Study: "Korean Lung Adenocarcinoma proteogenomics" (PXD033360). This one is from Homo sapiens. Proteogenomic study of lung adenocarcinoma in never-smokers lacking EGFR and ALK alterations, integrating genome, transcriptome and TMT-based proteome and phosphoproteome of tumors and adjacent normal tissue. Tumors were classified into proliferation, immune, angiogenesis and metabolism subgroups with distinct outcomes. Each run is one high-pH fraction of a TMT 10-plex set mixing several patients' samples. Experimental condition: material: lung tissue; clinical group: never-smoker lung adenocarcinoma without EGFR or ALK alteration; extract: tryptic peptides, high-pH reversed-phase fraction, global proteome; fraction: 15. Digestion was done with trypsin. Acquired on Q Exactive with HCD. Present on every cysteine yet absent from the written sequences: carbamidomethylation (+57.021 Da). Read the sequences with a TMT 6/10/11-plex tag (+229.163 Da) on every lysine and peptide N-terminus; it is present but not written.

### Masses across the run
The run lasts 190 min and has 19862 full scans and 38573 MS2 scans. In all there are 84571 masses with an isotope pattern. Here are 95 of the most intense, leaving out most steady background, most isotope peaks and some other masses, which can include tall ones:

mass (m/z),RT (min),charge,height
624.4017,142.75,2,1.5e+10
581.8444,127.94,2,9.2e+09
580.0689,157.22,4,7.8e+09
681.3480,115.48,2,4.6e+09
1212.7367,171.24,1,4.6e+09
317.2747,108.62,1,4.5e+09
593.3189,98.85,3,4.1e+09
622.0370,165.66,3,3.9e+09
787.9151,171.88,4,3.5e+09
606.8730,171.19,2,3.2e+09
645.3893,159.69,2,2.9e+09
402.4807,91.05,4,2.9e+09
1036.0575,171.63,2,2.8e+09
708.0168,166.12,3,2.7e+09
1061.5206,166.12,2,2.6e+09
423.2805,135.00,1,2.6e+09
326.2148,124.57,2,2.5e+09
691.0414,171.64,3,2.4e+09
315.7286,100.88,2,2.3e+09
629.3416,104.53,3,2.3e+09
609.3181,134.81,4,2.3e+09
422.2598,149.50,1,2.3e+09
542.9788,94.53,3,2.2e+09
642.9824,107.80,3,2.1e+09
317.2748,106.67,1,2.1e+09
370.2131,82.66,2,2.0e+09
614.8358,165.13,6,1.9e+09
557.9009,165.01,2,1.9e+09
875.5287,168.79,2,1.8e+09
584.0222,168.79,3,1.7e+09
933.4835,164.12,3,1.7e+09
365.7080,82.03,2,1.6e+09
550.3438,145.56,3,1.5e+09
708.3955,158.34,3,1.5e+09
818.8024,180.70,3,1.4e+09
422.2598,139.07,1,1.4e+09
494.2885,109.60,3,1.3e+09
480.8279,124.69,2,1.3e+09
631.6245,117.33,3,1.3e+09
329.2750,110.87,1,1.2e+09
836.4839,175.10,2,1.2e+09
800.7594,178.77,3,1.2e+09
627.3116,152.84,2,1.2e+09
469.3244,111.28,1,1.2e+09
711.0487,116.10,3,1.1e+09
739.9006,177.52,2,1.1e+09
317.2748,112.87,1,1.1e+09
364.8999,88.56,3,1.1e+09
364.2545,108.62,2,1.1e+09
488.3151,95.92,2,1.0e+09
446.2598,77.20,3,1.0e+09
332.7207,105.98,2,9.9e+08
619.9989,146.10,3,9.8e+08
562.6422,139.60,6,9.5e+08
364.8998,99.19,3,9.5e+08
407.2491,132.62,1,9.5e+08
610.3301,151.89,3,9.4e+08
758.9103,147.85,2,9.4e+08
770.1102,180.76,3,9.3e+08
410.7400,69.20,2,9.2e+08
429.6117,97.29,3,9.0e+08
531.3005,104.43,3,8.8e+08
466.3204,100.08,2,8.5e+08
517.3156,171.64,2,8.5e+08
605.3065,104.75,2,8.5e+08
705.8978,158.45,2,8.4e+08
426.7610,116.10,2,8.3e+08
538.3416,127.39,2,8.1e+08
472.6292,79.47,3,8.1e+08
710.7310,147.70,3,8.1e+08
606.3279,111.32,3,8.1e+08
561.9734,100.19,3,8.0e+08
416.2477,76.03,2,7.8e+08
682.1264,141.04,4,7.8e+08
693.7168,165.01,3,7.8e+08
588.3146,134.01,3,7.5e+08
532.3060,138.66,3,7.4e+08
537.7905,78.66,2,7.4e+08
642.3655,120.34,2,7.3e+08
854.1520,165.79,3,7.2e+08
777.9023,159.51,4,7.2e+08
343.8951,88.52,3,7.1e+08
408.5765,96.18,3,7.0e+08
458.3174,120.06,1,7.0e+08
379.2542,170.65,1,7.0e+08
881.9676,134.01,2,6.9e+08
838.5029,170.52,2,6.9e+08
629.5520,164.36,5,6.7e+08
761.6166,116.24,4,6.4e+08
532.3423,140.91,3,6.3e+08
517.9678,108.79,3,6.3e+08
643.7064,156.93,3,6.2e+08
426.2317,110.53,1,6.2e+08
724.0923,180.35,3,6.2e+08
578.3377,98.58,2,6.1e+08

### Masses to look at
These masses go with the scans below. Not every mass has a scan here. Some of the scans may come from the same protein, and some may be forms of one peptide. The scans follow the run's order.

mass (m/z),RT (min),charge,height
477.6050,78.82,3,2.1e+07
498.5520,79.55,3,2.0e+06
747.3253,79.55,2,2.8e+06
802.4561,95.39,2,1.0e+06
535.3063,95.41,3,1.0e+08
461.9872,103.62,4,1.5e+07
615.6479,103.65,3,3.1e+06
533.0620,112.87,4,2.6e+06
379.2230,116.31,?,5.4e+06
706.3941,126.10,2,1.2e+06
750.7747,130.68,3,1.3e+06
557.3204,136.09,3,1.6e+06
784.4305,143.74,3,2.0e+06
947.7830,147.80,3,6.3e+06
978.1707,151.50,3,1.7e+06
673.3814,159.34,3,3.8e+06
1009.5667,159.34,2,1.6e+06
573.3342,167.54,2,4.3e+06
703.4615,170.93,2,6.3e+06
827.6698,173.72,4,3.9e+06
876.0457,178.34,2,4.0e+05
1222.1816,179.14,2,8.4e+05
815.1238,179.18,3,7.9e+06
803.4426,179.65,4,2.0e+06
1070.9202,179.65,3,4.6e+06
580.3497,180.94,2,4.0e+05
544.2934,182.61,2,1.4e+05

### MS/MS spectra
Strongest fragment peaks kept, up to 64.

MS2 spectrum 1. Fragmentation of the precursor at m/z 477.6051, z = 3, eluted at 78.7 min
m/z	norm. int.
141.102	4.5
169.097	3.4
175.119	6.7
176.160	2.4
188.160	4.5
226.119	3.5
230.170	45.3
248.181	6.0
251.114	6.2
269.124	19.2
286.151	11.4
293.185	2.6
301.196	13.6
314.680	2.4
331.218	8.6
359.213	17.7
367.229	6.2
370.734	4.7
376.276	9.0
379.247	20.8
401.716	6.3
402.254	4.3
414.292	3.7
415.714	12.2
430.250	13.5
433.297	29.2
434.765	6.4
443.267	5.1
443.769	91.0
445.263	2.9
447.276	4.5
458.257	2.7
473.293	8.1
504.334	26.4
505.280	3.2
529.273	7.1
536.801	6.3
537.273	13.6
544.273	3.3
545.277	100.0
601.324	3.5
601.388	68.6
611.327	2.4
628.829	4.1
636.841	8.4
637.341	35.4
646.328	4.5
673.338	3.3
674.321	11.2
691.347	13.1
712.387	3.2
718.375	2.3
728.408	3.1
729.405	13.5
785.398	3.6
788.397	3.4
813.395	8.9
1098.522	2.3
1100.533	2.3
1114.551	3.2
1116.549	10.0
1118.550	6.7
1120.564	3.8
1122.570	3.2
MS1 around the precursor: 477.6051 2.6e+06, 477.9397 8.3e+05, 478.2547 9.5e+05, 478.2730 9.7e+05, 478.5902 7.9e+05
Annotated peaks: 141.102 internal PA-CO; 169.097 internal PA; 226.119 internal PAG; 230.170 cleaved tag; 286.151 internal ER; 301.196 y4²⁺; 331.218 a1; 359.213 b1; 370.734 y5-NH3²⁺; 376.276 y1; 379.247 y5²⁺; 402.254 a2; 415.714 b5²⁺; 430.250 b2; 433.297 y2; 434.765 y6-H2O²⁺; 443.769 y6²⁺; 504.334 y3; 536.801 y8²⁺; 545.277 b3; 601.388 y4; 646.328 a4; 674.321 b4; 813.395 b5-NH3
Possible sequences:
* EADERPAGK, probability 99%
Source protein: Myoferlin (MYOF, Q9NZM1)

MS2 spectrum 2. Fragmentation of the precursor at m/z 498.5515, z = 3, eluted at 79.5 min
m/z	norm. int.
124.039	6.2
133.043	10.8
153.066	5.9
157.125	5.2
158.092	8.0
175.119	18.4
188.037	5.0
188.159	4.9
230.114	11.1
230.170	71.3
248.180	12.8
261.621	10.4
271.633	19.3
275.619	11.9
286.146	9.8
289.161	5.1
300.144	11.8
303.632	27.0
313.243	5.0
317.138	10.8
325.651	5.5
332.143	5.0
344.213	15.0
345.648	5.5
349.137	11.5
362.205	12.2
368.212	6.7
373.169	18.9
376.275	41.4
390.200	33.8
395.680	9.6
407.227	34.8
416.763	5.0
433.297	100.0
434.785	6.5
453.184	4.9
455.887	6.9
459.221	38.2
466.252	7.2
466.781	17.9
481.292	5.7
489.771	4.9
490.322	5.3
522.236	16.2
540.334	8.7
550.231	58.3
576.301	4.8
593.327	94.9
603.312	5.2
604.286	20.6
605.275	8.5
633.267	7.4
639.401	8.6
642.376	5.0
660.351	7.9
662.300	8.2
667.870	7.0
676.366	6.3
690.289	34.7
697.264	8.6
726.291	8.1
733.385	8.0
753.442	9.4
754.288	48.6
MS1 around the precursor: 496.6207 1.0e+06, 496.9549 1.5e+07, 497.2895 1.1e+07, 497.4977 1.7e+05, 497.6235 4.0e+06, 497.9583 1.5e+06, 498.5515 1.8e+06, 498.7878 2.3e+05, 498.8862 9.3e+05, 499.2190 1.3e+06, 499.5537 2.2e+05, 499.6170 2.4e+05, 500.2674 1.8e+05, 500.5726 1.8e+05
Annotated peaks: 133.043 immonium C(cam); 230.170 cleaved tag; 362.205 a1; 376.275 y1; 390.200 b1; 433.297 y2; 522.236 a2; 550.231 b2; 576.301 y3-NH3; 593.327 y3; 633.267 b3-CH4SO; 676.366 y4-CH4SO; 690.289 b4-CH4SO; 697.264 b3; 726.291 a4; 733.385 y5-CH4SO; 754.288 b4
Possible sequences:
* CCM[Oxidation]GM[Oxidation]CGK, probability 99%
Source protein: Antileukoproteinase (SLPI, P03973)

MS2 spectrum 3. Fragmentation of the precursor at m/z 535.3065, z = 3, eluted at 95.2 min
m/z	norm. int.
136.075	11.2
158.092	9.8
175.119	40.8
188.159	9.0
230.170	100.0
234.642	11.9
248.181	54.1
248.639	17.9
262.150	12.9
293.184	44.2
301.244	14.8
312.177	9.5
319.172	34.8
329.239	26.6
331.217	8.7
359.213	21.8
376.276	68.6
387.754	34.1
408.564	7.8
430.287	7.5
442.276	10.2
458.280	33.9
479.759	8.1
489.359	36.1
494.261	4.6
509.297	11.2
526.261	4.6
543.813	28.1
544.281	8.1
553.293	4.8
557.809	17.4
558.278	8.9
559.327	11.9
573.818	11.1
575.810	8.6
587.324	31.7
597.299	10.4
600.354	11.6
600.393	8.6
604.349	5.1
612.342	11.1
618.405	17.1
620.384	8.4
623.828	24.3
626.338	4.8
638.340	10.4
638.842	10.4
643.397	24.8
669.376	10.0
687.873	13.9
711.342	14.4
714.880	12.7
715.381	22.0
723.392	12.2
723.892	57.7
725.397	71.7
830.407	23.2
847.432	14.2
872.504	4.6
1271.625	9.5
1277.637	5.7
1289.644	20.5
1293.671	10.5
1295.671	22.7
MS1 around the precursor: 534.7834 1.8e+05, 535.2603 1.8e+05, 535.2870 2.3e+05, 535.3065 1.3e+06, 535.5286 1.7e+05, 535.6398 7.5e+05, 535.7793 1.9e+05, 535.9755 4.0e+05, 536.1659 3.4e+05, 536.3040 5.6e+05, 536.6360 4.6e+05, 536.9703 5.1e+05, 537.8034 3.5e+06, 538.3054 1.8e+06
Annotated peaks: 230.170 cleaved tag; 301.244 a1; 329.239 b1; 376.276 y1; 387.754 y4²⁺; 430.287 a2; 458.280 b2; 489.359 y2; 509.297 y6²⁺; 558.278 b7²⁺; 559.327 a3; 573.818 y7²⁺; 587.324 b3; 600.393 y3-H2O; 618.405 y3; 638.340 y8²⁺; 638.842 y8²⁺ M+1; 715.381 b4; 830.407 b5; 872.504 y5-NH3
Possible sequences:
* VEEQDREIK, probability 99%
Source protein: Collagen alpha-1(XIV) chain (COL14A1, Q05707)

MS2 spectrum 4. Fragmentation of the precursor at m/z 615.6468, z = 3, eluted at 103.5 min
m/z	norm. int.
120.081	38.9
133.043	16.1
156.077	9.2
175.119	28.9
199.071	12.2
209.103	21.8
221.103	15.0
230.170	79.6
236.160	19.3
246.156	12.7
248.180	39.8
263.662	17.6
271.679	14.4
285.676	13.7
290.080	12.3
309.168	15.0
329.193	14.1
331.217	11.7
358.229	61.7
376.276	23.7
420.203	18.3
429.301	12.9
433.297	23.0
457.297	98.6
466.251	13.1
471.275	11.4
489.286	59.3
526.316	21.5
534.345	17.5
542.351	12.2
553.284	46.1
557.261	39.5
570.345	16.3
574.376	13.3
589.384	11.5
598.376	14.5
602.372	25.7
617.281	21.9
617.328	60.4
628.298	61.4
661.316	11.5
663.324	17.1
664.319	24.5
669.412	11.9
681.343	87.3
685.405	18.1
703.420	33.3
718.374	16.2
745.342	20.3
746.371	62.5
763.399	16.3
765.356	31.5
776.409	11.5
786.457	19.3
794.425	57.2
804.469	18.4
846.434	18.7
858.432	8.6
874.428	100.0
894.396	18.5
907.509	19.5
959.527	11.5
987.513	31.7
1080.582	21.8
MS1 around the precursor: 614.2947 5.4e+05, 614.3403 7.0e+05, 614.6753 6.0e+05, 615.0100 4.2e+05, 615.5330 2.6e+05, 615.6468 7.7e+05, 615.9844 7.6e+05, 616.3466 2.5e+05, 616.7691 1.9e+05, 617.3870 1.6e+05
Annotated peaks: 120.081 immonium F; 175.119 y1; 230.170 cleaved tag; 331.217 b1; 420.203 y3; 471.275 b3-H2O; 489.286 b3; 557.261 y4; 574.376 a4; 602.372 b4; 628.298 y5; 685.405 b5-H2O; 703.420 b5; 765.356 y6; 786.457 b6-H2O; 804.469 b6; 894.396 y7; 1080.582 b8
Possible sequences:
* TGTITTFEHAHNMR, probability 90%
Source protein: Elongation factor 2 (EEF2, P13639)

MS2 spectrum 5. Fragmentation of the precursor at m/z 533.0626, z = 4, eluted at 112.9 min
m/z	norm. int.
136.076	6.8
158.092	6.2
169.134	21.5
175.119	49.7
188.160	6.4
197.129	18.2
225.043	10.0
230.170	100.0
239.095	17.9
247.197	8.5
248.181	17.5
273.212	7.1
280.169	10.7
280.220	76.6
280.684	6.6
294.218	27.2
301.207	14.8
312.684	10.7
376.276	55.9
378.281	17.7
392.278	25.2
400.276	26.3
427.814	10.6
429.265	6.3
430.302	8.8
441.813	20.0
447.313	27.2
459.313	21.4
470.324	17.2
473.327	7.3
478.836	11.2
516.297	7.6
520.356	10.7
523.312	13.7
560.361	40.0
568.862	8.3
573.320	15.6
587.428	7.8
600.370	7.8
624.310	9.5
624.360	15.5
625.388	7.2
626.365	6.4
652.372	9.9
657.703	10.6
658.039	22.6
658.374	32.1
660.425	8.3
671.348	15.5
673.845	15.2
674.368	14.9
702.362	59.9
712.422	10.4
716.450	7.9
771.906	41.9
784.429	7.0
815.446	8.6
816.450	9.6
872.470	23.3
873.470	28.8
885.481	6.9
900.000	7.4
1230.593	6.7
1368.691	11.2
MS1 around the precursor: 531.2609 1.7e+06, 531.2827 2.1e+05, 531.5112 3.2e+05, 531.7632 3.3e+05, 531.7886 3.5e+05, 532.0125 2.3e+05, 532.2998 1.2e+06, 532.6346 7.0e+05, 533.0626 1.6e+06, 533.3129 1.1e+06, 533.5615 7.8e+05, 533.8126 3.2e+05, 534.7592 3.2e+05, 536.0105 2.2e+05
Annotated peaks: 158.092 y1-NH3; 175.119 y1; 230.170 cleaved tag; 280.169 y4²⁺; 294.218 b1²⁺; 392.278 b3²⁺; 441.813 b4²⁺; 470.324 b5²⁺; 587.428 b1; 624.310 y10²⁺; 652.372 b13³⁺; 671.348 y5-NH3; 673.845 y11²⁺; 712.422 b9-H2O²⁺; 771.906 y13²⁺; 784.429 y6-NH3; 885.481 y7-NH3; 1230.593 y10-NH3
Possible sequences:
* KPVVGQCTIERLDR, probability 90%
Source protein: Myoferlin (MYOF, Q9NZM1)
Likely interfering peptide: AAGSGELGVTM[Oxidation]K/3 at m/z 532.30, with 376.276 y1; 429.265 b3; 516.297 b4; 523.312 y2; 573.320 b5; 624.360 y3; 702.362 b6; 815.446 b7; 872.470 b8

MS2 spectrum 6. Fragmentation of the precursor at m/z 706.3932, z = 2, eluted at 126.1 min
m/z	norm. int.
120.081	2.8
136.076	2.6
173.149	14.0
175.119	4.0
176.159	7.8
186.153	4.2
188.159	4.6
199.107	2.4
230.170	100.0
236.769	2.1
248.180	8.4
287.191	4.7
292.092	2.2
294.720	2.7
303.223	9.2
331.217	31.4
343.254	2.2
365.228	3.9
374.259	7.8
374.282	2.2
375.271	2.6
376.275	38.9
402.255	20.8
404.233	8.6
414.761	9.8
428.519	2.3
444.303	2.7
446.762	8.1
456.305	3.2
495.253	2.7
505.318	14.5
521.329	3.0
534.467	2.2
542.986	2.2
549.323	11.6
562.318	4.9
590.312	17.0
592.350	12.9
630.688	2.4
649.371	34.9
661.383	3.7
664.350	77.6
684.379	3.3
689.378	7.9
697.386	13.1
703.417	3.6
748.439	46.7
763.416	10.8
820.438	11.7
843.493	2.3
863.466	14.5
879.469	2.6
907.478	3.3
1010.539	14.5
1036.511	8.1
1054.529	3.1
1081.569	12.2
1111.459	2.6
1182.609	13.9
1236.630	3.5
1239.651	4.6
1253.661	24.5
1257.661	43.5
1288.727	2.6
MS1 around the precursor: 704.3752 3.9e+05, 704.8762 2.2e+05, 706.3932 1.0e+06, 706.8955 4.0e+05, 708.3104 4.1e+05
Annotated peaks: 120.081 immonium F; 230.170 cleaved tag; 303.223 a1; 331.217 b1; 374.259 a2; 376.275 y1; 402.255 b2; 505.318 y2; 521.329 a3; 549.323 b3; 592.350 y3; 649.371 y4; 664.350 b4; 697.386 precursor-H2O²⁺; 748.439 y5; 763.416 b5; 820.438 b6; 863.466 y6; 907.478 b7; 1010.539 y7; 1036.511 b8; 1081.569 y8
Possible sequences:
* TAFDVGSEK, probability 99%
Source protein: Collagen alpha-1(XIV) chain (COL14A1, Q05707)

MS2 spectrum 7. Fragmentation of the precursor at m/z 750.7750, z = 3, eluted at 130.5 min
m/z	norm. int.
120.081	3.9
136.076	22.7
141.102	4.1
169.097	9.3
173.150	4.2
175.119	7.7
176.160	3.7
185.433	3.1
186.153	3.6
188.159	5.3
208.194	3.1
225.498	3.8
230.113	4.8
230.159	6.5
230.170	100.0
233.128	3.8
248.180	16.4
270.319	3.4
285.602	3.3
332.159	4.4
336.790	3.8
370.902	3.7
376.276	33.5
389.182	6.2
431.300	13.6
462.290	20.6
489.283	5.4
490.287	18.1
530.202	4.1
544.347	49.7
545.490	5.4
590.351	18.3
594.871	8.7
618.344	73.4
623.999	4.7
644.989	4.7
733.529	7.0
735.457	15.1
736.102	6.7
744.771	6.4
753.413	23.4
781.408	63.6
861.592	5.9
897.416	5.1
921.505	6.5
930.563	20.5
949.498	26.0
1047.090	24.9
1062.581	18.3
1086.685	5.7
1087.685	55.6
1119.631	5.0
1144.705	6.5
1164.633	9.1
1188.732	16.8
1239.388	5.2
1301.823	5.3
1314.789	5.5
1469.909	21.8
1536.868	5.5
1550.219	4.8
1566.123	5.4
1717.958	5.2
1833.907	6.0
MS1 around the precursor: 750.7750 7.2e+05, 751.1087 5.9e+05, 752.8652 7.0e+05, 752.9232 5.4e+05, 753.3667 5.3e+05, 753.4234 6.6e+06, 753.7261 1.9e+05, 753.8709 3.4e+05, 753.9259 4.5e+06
Annotated peaks: 136.076 immonium Y; 141.102 internal PA-CO; 169.097 internal PA; 230.170 cleaved tag; 332.159 internal YPA; 376.276 y1; 389.182 internal QYP; 431.300 y3²⁺; 462.290 a2; 490.287 b2; 544.347 y5²⁺; 590.351 a3; 594.871 y6²⁺; 618.344 b3; 733.529 y2; 735.457 y9²⁺; 744.771 precursor-H2O³⁺; 753.413 a4; 781.408 b4; 861.592 y3; 921.505 a6; 949.498 b6; 1062.581 b7; 1087.685 y5; 1188.732 y6; 1301.823 y7; 1469.909 y9
Possible sequences:
* PYQYPALTPEQKK, probability 99%
Source protein: Fructose-bisphosphate aldolase A (ALDOA, P04075)

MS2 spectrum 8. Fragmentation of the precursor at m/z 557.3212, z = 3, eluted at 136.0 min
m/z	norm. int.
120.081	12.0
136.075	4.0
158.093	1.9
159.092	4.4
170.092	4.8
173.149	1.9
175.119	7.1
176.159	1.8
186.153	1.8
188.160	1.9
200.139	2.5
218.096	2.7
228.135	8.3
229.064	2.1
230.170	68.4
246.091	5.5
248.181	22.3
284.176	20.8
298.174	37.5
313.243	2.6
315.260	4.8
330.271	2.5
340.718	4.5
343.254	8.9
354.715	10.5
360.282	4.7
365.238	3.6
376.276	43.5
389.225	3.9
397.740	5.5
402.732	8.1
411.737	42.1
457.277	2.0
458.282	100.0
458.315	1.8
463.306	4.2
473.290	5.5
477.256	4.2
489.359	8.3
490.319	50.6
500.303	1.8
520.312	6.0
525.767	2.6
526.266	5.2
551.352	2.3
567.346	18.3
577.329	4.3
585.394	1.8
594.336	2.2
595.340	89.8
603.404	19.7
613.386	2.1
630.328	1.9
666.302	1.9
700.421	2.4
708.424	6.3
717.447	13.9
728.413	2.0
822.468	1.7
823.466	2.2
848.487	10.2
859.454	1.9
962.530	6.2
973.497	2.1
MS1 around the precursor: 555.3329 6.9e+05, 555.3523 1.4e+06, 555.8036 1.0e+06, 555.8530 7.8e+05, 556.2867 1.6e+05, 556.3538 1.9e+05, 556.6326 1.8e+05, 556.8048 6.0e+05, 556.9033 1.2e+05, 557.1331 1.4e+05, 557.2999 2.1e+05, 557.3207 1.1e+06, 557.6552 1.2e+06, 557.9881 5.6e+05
Annotated peaks: 200.139 internal IN-CO; 218.096 internal NM-CO; 228.135 internal IN; 230.170 cleaved tag; 246.091 internal NM; 298.174 b3²⁺; 315.260 a1; 343.254 b1; 354.715 b4²⁺; 376.276 y1; 402.732 b5-H2O²⁺; 411.737 b5²⁺; 458.282 b2; 473.290 y2-NH3; 477.256 b6²⁺; 490.319 y2; 525.767 b7-NH3²⁺; 567.346 a3; 577.329 b3-H2O; 585.394 y3-H2O; 595.340 b3; 603.404 y3; 700.421 y4-NH3; 708.424 b4; 717.447 y4; 822.468 b5; 848.487 y5; 962.530 y6
Possible sequences:
* LDHINMNLNK, probability 99%
Source protein: Erbin (ERBIN, Q96RT1)

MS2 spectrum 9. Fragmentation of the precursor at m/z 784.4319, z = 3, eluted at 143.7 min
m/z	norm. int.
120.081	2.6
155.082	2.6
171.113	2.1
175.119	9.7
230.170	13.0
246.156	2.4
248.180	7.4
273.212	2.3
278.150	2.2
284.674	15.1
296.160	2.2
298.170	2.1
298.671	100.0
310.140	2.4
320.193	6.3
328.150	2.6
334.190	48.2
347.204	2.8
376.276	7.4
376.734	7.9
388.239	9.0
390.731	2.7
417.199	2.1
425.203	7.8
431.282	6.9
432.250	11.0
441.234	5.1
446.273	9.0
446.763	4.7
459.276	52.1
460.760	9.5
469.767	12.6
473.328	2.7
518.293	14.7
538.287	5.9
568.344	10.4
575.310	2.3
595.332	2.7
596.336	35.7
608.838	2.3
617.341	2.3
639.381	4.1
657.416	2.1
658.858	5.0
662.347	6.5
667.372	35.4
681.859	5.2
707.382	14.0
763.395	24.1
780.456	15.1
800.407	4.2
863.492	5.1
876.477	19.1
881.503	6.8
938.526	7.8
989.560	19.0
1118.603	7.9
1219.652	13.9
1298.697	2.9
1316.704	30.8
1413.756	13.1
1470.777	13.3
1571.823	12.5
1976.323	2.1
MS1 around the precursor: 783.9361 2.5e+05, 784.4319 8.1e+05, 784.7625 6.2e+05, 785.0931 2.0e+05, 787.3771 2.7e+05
Annotated peaks: 155.082 internal GP; 175.119 y1; 230.170 cleaved tag; 246.156 y2; 273.212 a1; 278.150 internal PPT-H2O; 296.160 internal PPT; 298.671 b4²⁺; 310.140 internal PTE-H2O; 328.150 internal PTE; 334.190 b5²⁺; 347.204 y3; 388.239 b2; 390.731 b6²⁺; 417.199 internal TSEV; 425.203 internal PPTE; 431.282 a3; 432.250 b7-H2O²⁺; 441.234 internal PTEL; 446.273 y4; 459.276 b3; 460.760 b8-H2O²⁺; 469.767 b8²⁺; 518.293 b9²⁺; 538.287 internal PPTEL; 568.344 a4; 575.310 y5; 596.336 b4; 617.341 b11²⁺; 639.381 a5; 658.858 y12²⁺; 662.347 y6; 667.372 b5; 681.859 b12²⁺; 707.382 y13²⁺; 763.395 y7; 780.456 b6; 863.492 b7-H2O; 876.477 y8; 881.503 b7; 938.526 b8; 989.560 y9; 1118.603 y10; 1219.652 y11; 1298.697 y12-H2O; 1316.704 y12; 1413.756 y13; 1470.777 y14; 1571.823 y15
Possible sequences:
* ASAHAITGPPTELITSEVTAR, probability 99%
Source protein: Collagen alpha-1(XIV) chain (COL14A1, Q05707)

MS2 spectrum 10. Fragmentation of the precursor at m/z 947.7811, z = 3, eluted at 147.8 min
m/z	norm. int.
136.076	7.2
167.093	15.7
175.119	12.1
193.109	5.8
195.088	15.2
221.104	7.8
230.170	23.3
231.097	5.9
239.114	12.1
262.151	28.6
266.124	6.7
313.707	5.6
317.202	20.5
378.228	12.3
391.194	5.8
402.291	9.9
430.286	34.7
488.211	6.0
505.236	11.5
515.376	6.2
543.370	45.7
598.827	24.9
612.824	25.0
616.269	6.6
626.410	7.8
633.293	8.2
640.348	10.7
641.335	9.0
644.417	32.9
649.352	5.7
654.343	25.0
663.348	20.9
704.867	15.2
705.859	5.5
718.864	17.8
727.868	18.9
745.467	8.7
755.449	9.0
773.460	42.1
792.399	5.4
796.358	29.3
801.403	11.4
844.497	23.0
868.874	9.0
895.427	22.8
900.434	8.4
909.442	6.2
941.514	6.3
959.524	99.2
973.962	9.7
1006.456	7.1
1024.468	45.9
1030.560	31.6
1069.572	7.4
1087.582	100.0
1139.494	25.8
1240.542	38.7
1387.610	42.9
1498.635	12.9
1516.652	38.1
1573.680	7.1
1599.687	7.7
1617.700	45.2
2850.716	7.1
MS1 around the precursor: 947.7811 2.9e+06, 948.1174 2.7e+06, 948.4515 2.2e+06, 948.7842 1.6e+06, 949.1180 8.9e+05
Annotated peaks: 136.076 immonium Y; 167.093 internal GH-CO; 175.119 y1; 195.088 internal GH; 221.104 internal HT-H2O; 230.170 cleaved tag; 231.097 internal TE; 239.114 internal HT; 262.151 y2; 266.124 internal AGH; 317.202 b1; 391.194 y3; 402.291 a2; 430.286 b2; 488.211 y4-NH3; 505.236 y4; 515.376 a3; 543.370 b3; 612.824 b10²⁺; 616.269 y5-NH3; 626.410 b4-H2O; 633.293 y5; 644.417 b4; 654.343 b11-H2O²⁺; 663.348 b11²⁺; 718.864 b12-H2O²⁺; 727.868 b12²⁺; 745.467 a5; 755.449 b5-H2O; 773.460 b5; 792.399 b13-H2O²⁺; 796.358 y6; 801.403 b13²⁺; 844.497 b6; 868.874 y14-H2O²⁺; 895.427 y7; 900.434 b15-H2O²⁺; 909.442 b15²⁺; 941.514 b7-H2O; 959.524 b7; 973.962 b16²⁺; 1006.456 y8-H2O; 1024.468 y8; 1030.560 b8; 1069.572 b9-H2O; 1087.582 b9; 1139.494 y9; 1240.542 y10; 1387.610 y11; 1498.635 y12-H2O; 1516.652 y12; 1599.687 y13-H2O; 1617.700 y13
Possible sequences:
* SLLTEADAGHTEFTDEVYQNESR, probability 99%
Source protein: Myoferlin (MYOF, Q9NZM1)

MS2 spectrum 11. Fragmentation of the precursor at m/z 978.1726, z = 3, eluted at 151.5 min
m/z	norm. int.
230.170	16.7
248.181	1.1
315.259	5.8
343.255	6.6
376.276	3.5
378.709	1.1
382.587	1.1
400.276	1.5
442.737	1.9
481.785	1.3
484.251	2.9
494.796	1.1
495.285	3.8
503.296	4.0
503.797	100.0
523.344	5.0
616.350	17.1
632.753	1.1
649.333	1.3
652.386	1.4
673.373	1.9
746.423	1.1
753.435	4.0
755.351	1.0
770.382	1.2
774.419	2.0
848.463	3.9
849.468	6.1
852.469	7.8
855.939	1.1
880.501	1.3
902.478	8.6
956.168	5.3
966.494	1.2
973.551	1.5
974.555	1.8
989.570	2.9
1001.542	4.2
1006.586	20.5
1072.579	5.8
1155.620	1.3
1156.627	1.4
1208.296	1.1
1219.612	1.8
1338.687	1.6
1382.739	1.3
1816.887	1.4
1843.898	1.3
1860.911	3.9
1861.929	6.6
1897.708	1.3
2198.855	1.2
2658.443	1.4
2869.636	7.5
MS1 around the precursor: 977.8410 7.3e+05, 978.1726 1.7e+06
Annotated peaks: 230.170 cleaved tag; 315.259 a1; 343.255 b1; 376.276 y1; 400.276 b2; 484.251 internal PRTE; 494.796 y6-H2O²⁺; 495.285 y6-NH3²⁺; 503.797 y6²⁺; 523.344 y2; 616.350 b4; 652.386 y3; 673.373 b5; 746.423 a6; 753.435 y4; 774.419 b6; 902.478 b7; 956.168 precursor-CH4SO³⁺; 973.551 a8; 974.555 a8 M+1; 989.570 y6-NH3; 1001.542 b8; 1006.586 y6; 1072.579 b9; 1155.620 b10-CH4SO; 1156.627 b10-CH4SO M+1; 1219.612 b10; 1382.739 b12-CH4SO; 1860.911 b16-CH4SO; 1861.929 b16-CH4SO M+1
Possible sequences:
* IGTDGTQVAM[Oxidation]VQFTDDPRTEFK picked at isotope +2, probability 99%
Source protein: Collagen alpha-1(XIV) chain (COL14A1, Q05707)

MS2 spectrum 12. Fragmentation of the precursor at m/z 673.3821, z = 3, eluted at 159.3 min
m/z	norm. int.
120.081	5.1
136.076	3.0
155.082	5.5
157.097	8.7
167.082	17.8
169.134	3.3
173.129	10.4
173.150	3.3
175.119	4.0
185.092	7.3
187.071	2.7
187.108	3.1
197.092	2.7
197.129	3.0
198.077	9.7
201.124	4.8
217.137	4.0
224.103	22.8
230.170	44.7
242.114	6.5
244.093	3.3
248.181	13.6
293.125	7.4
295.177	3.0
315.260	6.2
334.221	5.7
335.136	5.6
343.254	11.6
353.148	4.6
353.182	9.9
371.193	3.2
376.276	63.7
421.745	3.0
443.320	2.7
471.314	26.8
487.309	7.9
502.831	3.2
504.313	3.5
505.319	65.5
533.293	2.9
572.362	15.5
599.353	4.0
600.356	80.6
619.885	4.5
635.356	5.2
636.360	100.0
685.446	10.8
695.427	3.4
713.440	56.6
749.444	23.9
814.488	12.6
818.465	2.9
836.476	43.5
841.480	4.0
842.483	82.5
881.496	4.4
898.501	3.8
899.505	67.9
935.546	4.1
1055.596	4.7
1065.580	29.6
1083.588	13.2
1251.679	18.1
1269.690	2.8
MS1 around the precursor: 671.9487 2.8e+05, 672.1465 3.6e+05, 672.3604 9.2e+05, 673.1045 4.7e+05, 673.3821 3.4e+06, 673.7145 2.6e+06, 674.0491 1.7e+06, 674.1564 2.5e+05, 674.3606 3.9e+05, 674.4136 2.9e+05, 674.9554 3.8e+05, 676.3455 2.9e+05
Annotated peaks: 155.082 internal GP; 157.097 internal PS-CO; 167.082 internal PS-H2O; 173.129 internal SI-CO; 185.092 internal PS; 187.071 internal EG; 187.108 internal SV; 201.124 internal SI; 224.103 internal GPS-H2O; 230.170 cleaved tag; 242.114 internal GPS; 315.260 a1; 343.254 b1; 353.182 internal QEI-H2O; 371.193 internal QEI; 376.276 y1; 443.320 a2; 471.314 b2; 487.309 y2-H2O; 505.319 y2; 572.362 a3; 600.356 b3; 636.360 y3; 685.446 a4; 695.427 b4-H2O; 713.440 b4; 749.444 y4; 814.488 a5; 818.465 y5-H2O; 836.476 y5; 842.483 b5; 881.496 b6-H2O; 899.505 b6; 935.546 y6; 1055.596 a8; 1065.580 b8-H2O; 1083.588 b8; 1251.679 b10-H2O; 1269.690 b10
Possible sequences:
* LQEIEGPSVSIMEK, probability 99%
Source protein: Collagen alpha-1(XIV) chain (COL14A1, Q05707)

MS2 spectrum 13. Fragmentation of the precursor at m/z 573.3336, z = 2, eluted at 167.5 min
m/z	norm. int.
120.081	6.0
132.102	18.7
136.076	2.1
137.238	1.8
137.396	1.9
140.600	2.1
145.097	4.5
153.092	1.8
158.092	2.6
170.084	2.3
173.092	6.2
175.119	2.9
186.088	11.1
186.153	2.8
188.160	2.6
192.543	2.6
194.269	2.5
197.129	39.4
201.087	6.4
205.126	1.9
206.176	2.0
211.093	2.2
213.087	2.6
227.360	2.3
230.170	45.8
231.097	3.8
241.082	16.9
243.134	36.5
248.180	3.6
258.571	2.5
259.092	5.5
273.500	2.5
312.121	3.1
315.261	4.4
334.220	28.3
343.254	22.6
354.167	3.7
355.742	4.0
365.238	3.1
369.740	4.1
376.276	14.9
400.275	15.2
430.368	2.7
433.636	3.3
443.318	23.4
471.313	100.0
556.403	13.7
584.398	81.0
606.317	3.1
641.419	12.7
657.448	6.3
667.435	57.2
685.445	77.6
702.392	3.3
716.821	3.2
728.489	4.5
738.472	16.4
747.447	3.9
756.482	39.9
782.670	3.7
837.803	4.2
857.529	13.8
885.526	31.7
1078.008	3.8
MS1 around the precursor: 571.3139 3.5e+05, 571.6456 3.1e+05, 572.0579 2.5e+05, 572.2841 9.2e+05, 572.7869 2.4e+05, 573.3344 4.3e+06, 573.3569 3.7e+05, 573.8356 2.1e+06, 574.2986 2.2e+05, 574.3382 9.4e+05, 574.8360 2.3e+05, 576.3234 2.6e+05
Annotated peaks: 132.102 y1; 145.097 internal TA-CO; 173.092 internal TA; 201.087 internal AE; 230.170 cleaved tag; 231.097 internal EE-CO; 241.082 internal EE-H2O; 243.134 y2-H2O; 259.092 internal EE; 315.261 a1; 343.254 b1; 400.275 b2; 443.318 a3; 471.313 b3; 556.403 a4; 584.398 b4; 657.448 a5; 667.435 b5-H2O; 685.445 b5; 728.489 a6; 738.472 b6-H2O; 756.482 b6; 857.529 a7; 885.526 b7
Possible sequences:
* LGALTAEEI, probability 99%
Source protein: KRR1 small subunit processome component homolog (KRR1, Q13601)

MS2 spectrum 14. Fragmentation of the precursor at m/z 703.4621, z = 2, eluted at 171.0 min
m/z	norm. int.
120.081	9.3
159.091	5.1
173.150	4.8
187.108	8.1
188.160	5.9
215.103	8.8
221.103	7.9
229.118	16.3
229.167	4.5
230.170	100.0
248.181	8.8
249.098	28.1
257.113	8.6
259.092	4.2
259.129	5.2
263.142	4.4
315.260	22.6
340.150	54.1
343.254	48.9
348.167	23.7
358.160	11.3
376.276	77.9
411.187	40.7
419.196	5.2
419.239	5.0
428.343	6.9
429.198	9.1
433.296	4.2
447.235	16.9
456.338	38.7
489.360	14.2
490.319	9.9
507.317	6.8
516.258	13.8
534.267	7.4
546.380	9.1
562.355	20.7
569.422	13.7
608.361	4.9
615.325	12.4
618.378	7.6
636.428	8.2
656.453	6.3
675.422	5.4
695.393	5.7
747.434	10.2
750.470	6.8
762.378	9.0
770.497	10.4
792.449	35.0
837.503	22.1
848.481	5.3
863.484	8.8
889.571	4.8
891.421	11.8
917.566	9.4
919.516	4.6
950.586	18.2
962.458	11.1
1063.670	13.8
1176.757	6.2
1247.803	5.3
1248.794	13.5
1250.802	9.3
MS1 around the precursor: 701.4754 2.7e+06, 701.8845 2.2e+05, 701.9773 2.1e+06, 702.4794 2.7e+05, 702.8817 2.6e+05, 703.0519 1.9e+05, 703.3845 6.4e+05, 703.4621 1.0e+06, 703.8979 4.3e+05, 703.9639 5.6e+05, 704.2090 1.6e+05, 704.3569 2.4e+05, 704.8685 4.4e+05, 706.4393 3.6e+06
Annotated peaks: 120.081 immonium F; 230.170 cleaved tag; 315.260 a1; 343.254 b1; 376.276 y1; 428.343 a2; 456.338 b2; 489.360 y2; 569.422 b3; 636.428 y3; 656.453 b4; 750.470 y4; 770.497 b5; 837.503 y5; 889.571 a6; 917.566 b6; 950.586 y6; 1063.670 y7
Possible sequences:
* LIISNFLK, probability 99%
Source protein: Inactive tyrosine-protein kinase PRAG1 (PRAG1, Q86YV5)

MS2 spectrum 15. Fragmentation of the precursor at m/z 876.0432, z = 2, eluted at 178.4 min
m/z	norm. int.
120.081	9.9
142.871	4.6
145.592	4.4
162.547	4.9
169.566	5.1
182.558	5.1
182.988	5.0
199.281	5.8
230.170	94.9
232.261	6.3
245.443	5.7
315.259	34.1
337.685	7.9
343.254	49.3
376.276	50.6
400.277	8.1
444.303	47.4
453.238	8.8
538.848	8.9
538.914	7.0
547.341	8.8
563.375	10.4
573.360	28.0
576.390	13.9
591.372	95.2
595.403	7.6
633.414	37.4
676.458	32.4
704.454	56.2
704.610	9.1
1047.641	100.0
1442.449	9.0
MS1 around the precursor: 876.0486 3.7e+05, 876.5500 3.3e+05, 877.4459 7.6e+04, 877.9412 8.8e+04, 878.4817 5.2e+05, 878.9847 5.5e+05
Annotated peaks: 120.081 immonium F; 230.170 cleaved tag; 315.259 a1; 343.254 b1; 376.276 y1; 444.303 b2; 563.375 a3; 573.360 b3-H2O; 576.390 y3; 591.372 b3; 633.414 y4; 676.458 a4; 704.454 b4; 1047.641 y8
Possible sequences:
* LTFIPGFIGSLK, probability 98%
Source protein: Erbin (ERBIN, Q96RT1)

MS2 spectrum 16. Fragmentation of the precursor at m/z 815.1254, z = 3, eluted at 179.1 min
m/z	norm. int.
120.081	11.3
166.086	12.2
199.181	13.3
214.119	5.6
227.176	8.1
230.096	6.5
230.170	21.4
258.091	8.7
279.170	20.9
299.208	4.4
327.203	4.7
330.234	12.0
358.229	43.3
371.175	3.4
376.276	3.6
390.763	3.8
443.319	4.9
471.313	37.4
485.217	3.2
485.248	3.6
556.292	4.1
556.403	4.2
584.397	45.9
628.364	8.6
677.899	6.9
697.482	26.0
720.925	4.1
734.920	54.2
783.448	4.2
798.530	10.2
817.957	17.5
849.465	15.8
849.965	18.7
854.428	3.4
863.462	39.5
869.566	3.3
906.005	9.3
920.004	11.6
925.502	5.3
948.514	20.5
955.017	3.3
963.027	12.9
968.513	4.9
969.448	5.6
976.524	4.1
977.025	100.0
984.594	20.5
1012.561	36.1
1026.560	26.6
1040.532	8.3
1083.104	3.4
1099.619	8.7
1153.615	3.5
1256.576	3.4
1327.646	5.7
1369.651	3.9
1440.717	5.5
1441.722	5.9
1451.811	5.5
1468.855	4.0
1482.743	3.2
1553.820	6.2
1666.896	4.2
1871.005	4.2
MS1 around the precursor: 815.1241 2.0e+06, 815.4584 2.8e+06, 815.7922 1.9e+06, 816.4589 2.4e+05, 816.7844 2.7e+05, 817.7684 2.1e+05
Annotated peaks: 120.081 immonium F; 166.086 y1; 199.181 internal LL-CO; 214.119 internal VN; 227.176 internal LL; 230.096 internal PC-CO; 230.170 cleaved tag; 258.091 internal PC; 279.170 y2; 327.203 internal IGGV; 330.234 a1; 358.229 b1; 371.175 internal PCI; 443.319 a2; 471.313 b2; 485.217 internal NPCI; 485.248 internal DRVN; 556.403 a3; 584.397 b3; 628.364 b9²⁺; 677.899 b10²⁺; 697.482 b4; 734.920 b11²⁺; 783.448 b12²⁺; 798.530 b5; 863.462 b13²⁺; 869.566 b6; 920.004 b14²⁺; 948.514 b15²⁺; 968.513 b16-NH3²⁺; 977.025 b16²⁺; 984.594 b7; 1026.560 b17²⁺; 1083.104 b18²⁺; 1099.619 b8; 1451.811 b11-NH3
Possible sequences:
* QLLLTADDRVNPCIGGVILF, probability 99%
Source protein: Fructose-bisphosphate aldolase A (ALDOA, P04075)

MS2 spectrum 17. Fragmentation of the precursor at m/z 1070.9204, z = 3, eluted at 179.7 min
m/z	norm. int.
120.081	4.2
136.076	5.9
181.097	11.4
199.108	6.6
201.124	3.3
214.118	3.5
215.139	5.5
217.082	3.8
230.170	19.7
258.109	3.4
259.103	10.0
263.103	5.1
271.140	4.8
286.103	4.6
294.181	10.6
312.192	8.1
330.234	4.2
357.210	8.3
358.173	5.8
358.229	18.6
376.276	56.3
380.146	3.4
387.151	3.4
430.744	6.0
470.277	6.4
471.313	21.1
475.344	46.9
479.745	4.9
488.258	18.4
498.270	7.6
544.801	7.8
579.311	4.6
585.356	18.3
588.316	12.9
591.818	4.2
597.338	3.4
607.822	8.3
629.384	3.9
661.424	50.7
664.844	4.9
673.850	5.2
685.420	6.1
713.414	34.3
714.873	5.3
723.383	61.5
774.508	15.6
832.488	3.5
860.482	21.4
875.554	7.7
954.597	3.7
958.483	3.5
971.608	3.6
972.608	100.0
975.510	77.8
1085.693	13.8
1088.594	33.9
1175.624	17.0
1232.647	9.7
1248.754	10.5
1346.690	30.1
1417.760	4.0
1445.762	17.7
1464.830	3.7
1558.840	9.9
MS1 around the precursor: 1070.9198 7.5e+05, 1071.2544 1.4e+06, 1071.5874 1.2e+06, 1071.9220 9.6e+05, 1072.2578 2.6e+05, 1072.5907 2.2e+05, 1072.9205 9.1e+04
Annotated peaks: 120.081 immonium F; 136.076 immonium Y; 181.097 internal PT-H2O; 199.108 internal PT; 201.124 internal LS; 214.118 internal NV; 215.139 internal IT; 217.082 internal SE; 230.170 cleaved tag; 259.103 internal SGN; 263.103 internal FD; 271.140 internal GNV; 294.181 internal LPT-H2O; 312.192 internal LPT; 330.234 a1; 358.173 internal SGNV; 358.229 b1; 376.276 y1; 380.146 internal SEY; 471.313 b2; 475.344 y2; 498.270 internal PTLW; 585.356 b3; 597.338 internal PTLWV; 661.424 y3; 685.420 a4; 713.414 b4; 774.508 y4; 832.488 a5; 860.482 b5; 875.554 y5; 954.597 y6-H2O; 958.483 b6-NH3; 972.608 y6; 975.510 b6; 1085.693 y7; 1088.594 b7; 1175.624 b8; 1232.647 b9; 1248.754 y8; 1346.690 b10; 1417.760 a11; 1445.762 b11; 1464.830 y10; 1558.840 b12
Possible sequences:
* QINQFDLSGNVITSSEYLPTLWVK, probability 99%
Source protein: BOS complex subunit NOMO1 (NOMO1, Q15155) (or a close relative)

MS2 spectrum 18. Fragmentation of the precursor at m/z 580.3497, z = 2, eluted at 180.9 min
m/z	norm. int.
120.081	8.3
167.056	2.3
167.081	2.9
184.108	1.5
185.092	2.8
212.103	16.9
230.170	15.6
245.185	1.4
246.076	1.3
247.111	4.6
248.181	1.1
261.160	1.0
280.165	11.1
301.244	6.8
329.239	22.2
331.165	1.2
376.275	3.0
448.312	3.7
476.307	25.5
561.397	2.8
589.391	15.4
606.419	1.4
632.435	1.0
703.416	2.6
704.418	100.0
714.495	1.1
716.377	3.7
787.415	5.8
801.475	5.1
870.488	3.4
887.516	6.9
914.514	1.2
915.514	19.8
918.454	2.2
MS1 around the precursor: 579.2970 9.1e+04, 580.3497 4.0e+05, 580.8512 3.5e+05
Annotated peaks: 120.081 immonium F; 184.108 internal PN-CO; 212.103 internal PN; 230.170 cleaved tag; 245.185 y2; 261.160 internal FL; 301.244 a1; 329.239 b1; 448.312 a2; 476.307 b2; 561.397 a3; 589.391 b3; 704.418 b4; 801.475 b5; 887.516 a6; 915.514 b6
Possible sequences:
* VFLDPNIL, probability 98%
Source protein: Prolyl endopeptidase (PREP, P48147)

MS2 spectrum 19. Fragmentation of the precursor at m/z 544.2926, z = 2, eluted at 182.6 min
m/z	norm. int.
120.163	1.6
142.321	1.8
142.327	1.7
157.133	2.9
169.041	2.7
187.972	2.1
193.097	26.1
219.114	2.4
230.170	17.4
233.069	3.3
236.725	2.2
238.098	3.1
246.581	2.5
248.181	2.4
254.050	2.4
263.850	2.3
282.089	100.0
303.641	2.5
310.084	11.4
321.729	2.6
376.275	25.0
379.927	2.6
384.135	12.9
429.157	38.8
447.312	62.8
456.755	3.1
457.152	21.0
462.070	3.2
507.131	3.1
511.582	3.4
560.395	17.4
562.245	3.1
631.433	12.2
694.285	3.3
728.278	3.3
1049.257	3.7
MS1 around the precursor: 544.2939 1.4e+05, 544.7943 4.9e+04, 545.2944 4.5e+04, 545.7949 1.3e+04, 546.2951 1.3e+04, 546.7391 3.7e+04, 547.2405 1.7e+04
Annotated peaks: no ion series assigned
Possible sequences: none found

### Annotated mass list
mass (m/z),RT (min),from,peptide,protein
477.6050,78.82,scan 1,EADERPAGK,MYOF
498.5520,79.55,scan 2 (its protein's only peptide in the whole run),CCM[Oxidation]GM[Oxidation]CGK,SLPI (rests on one peptide)
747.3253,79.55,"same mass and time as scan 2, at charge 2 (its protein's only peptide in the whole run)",CCM[Oxidation]GM[Oxidation]CGK,SLPI (rests on one peptide)
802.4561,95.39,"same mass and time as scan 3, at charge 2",VEEQDREIK,COL14A1
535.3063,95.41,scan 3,VEEQDREIK,COL14A1
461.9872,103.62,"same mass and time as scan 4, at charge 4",TGTITTFEHAHNMR,EEF2
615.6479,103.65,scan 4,TGTITTFEHAHNMR,EEF2
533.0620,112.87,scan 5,KPVVGQCTIERLDR,MYOF
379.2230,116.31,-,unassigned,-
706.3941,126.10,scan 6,TAFDVGSEK,COL14A1
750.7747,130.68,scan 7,PYQYPALTPEQKK,ALDOA
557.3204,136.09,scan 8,LDHINMNLNK,ERBIN
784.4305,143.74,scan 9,ASAHAITGPPTELITSEVTAR,COL14A1
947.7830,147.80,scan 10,SLLTEADAGHTEFTDEVYQNESR,MYOF
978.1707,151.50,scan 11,IGTDGTQVAM[Oxidation]VQFTDDPRTEFK picked at isotope +2,COL14A1
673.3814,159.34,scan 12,LQEIEGPSVSIMEK,COL14A1
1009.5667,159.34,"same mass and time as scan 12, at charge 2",LQEIEGPSVSIMEK,COL14A1
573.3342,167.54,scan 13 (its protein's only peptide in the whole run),LGALTAEEI,KRR1 (rests on one peptide)
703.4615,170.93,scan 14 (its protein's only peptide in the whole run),LIISNFLK,PRAG1 (rests on one peptide)
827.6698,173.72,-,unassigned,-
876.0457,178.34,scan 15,LTFIPGFIGSLK,ERBIN
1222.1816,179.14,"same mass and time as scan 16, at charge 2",QLLLTADDRVNPCIGGVILF,ALDOA
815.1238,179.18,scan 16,QLLLTADDRVNPCIGGVILF,ALDOA
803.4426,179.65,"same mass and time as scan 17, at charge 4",QINQFDLSGNVITSSEYLPTLWVK,NOMO1 (or a close relative)
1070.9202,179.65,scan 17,QINQFDLSGNVITSSEYLPTLWVK,NOMO1 (or a close relative)
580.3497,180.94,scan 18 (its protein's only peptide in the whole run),VFLDPNIL,PREP (rests on one peptide)
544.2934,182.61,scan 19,unassigned,-

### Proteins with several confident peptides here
- Scans 1, 5 and 10: 3 peptides of Myoferlin (MYOF, Q9NZM1). These scans cover residues 918-940, 1386-1399 and 1977-1985 of its 2061 residues.
- Scans 3, 6, 9, 11 and 12: 5 peptides of Collagen alpha-1(XIV) chain (COL14A1, Q05707). These scans cover residues 186-194, 338-367, 991-1004 and 1065-1086 of its 1796 residues.
- Scans 7 and 16: 2 peptides of Fructose-bisphosphate aldolase A (ALDOA, P04075). These scans cover residues 2-14 and 61-80 of its 364 residues.
- Scans 8 and 15: 2 peptides of Erbin (ERBIN, Q96RT1). These scans cover residues 219-230 and 760-769 of its 1412 residues.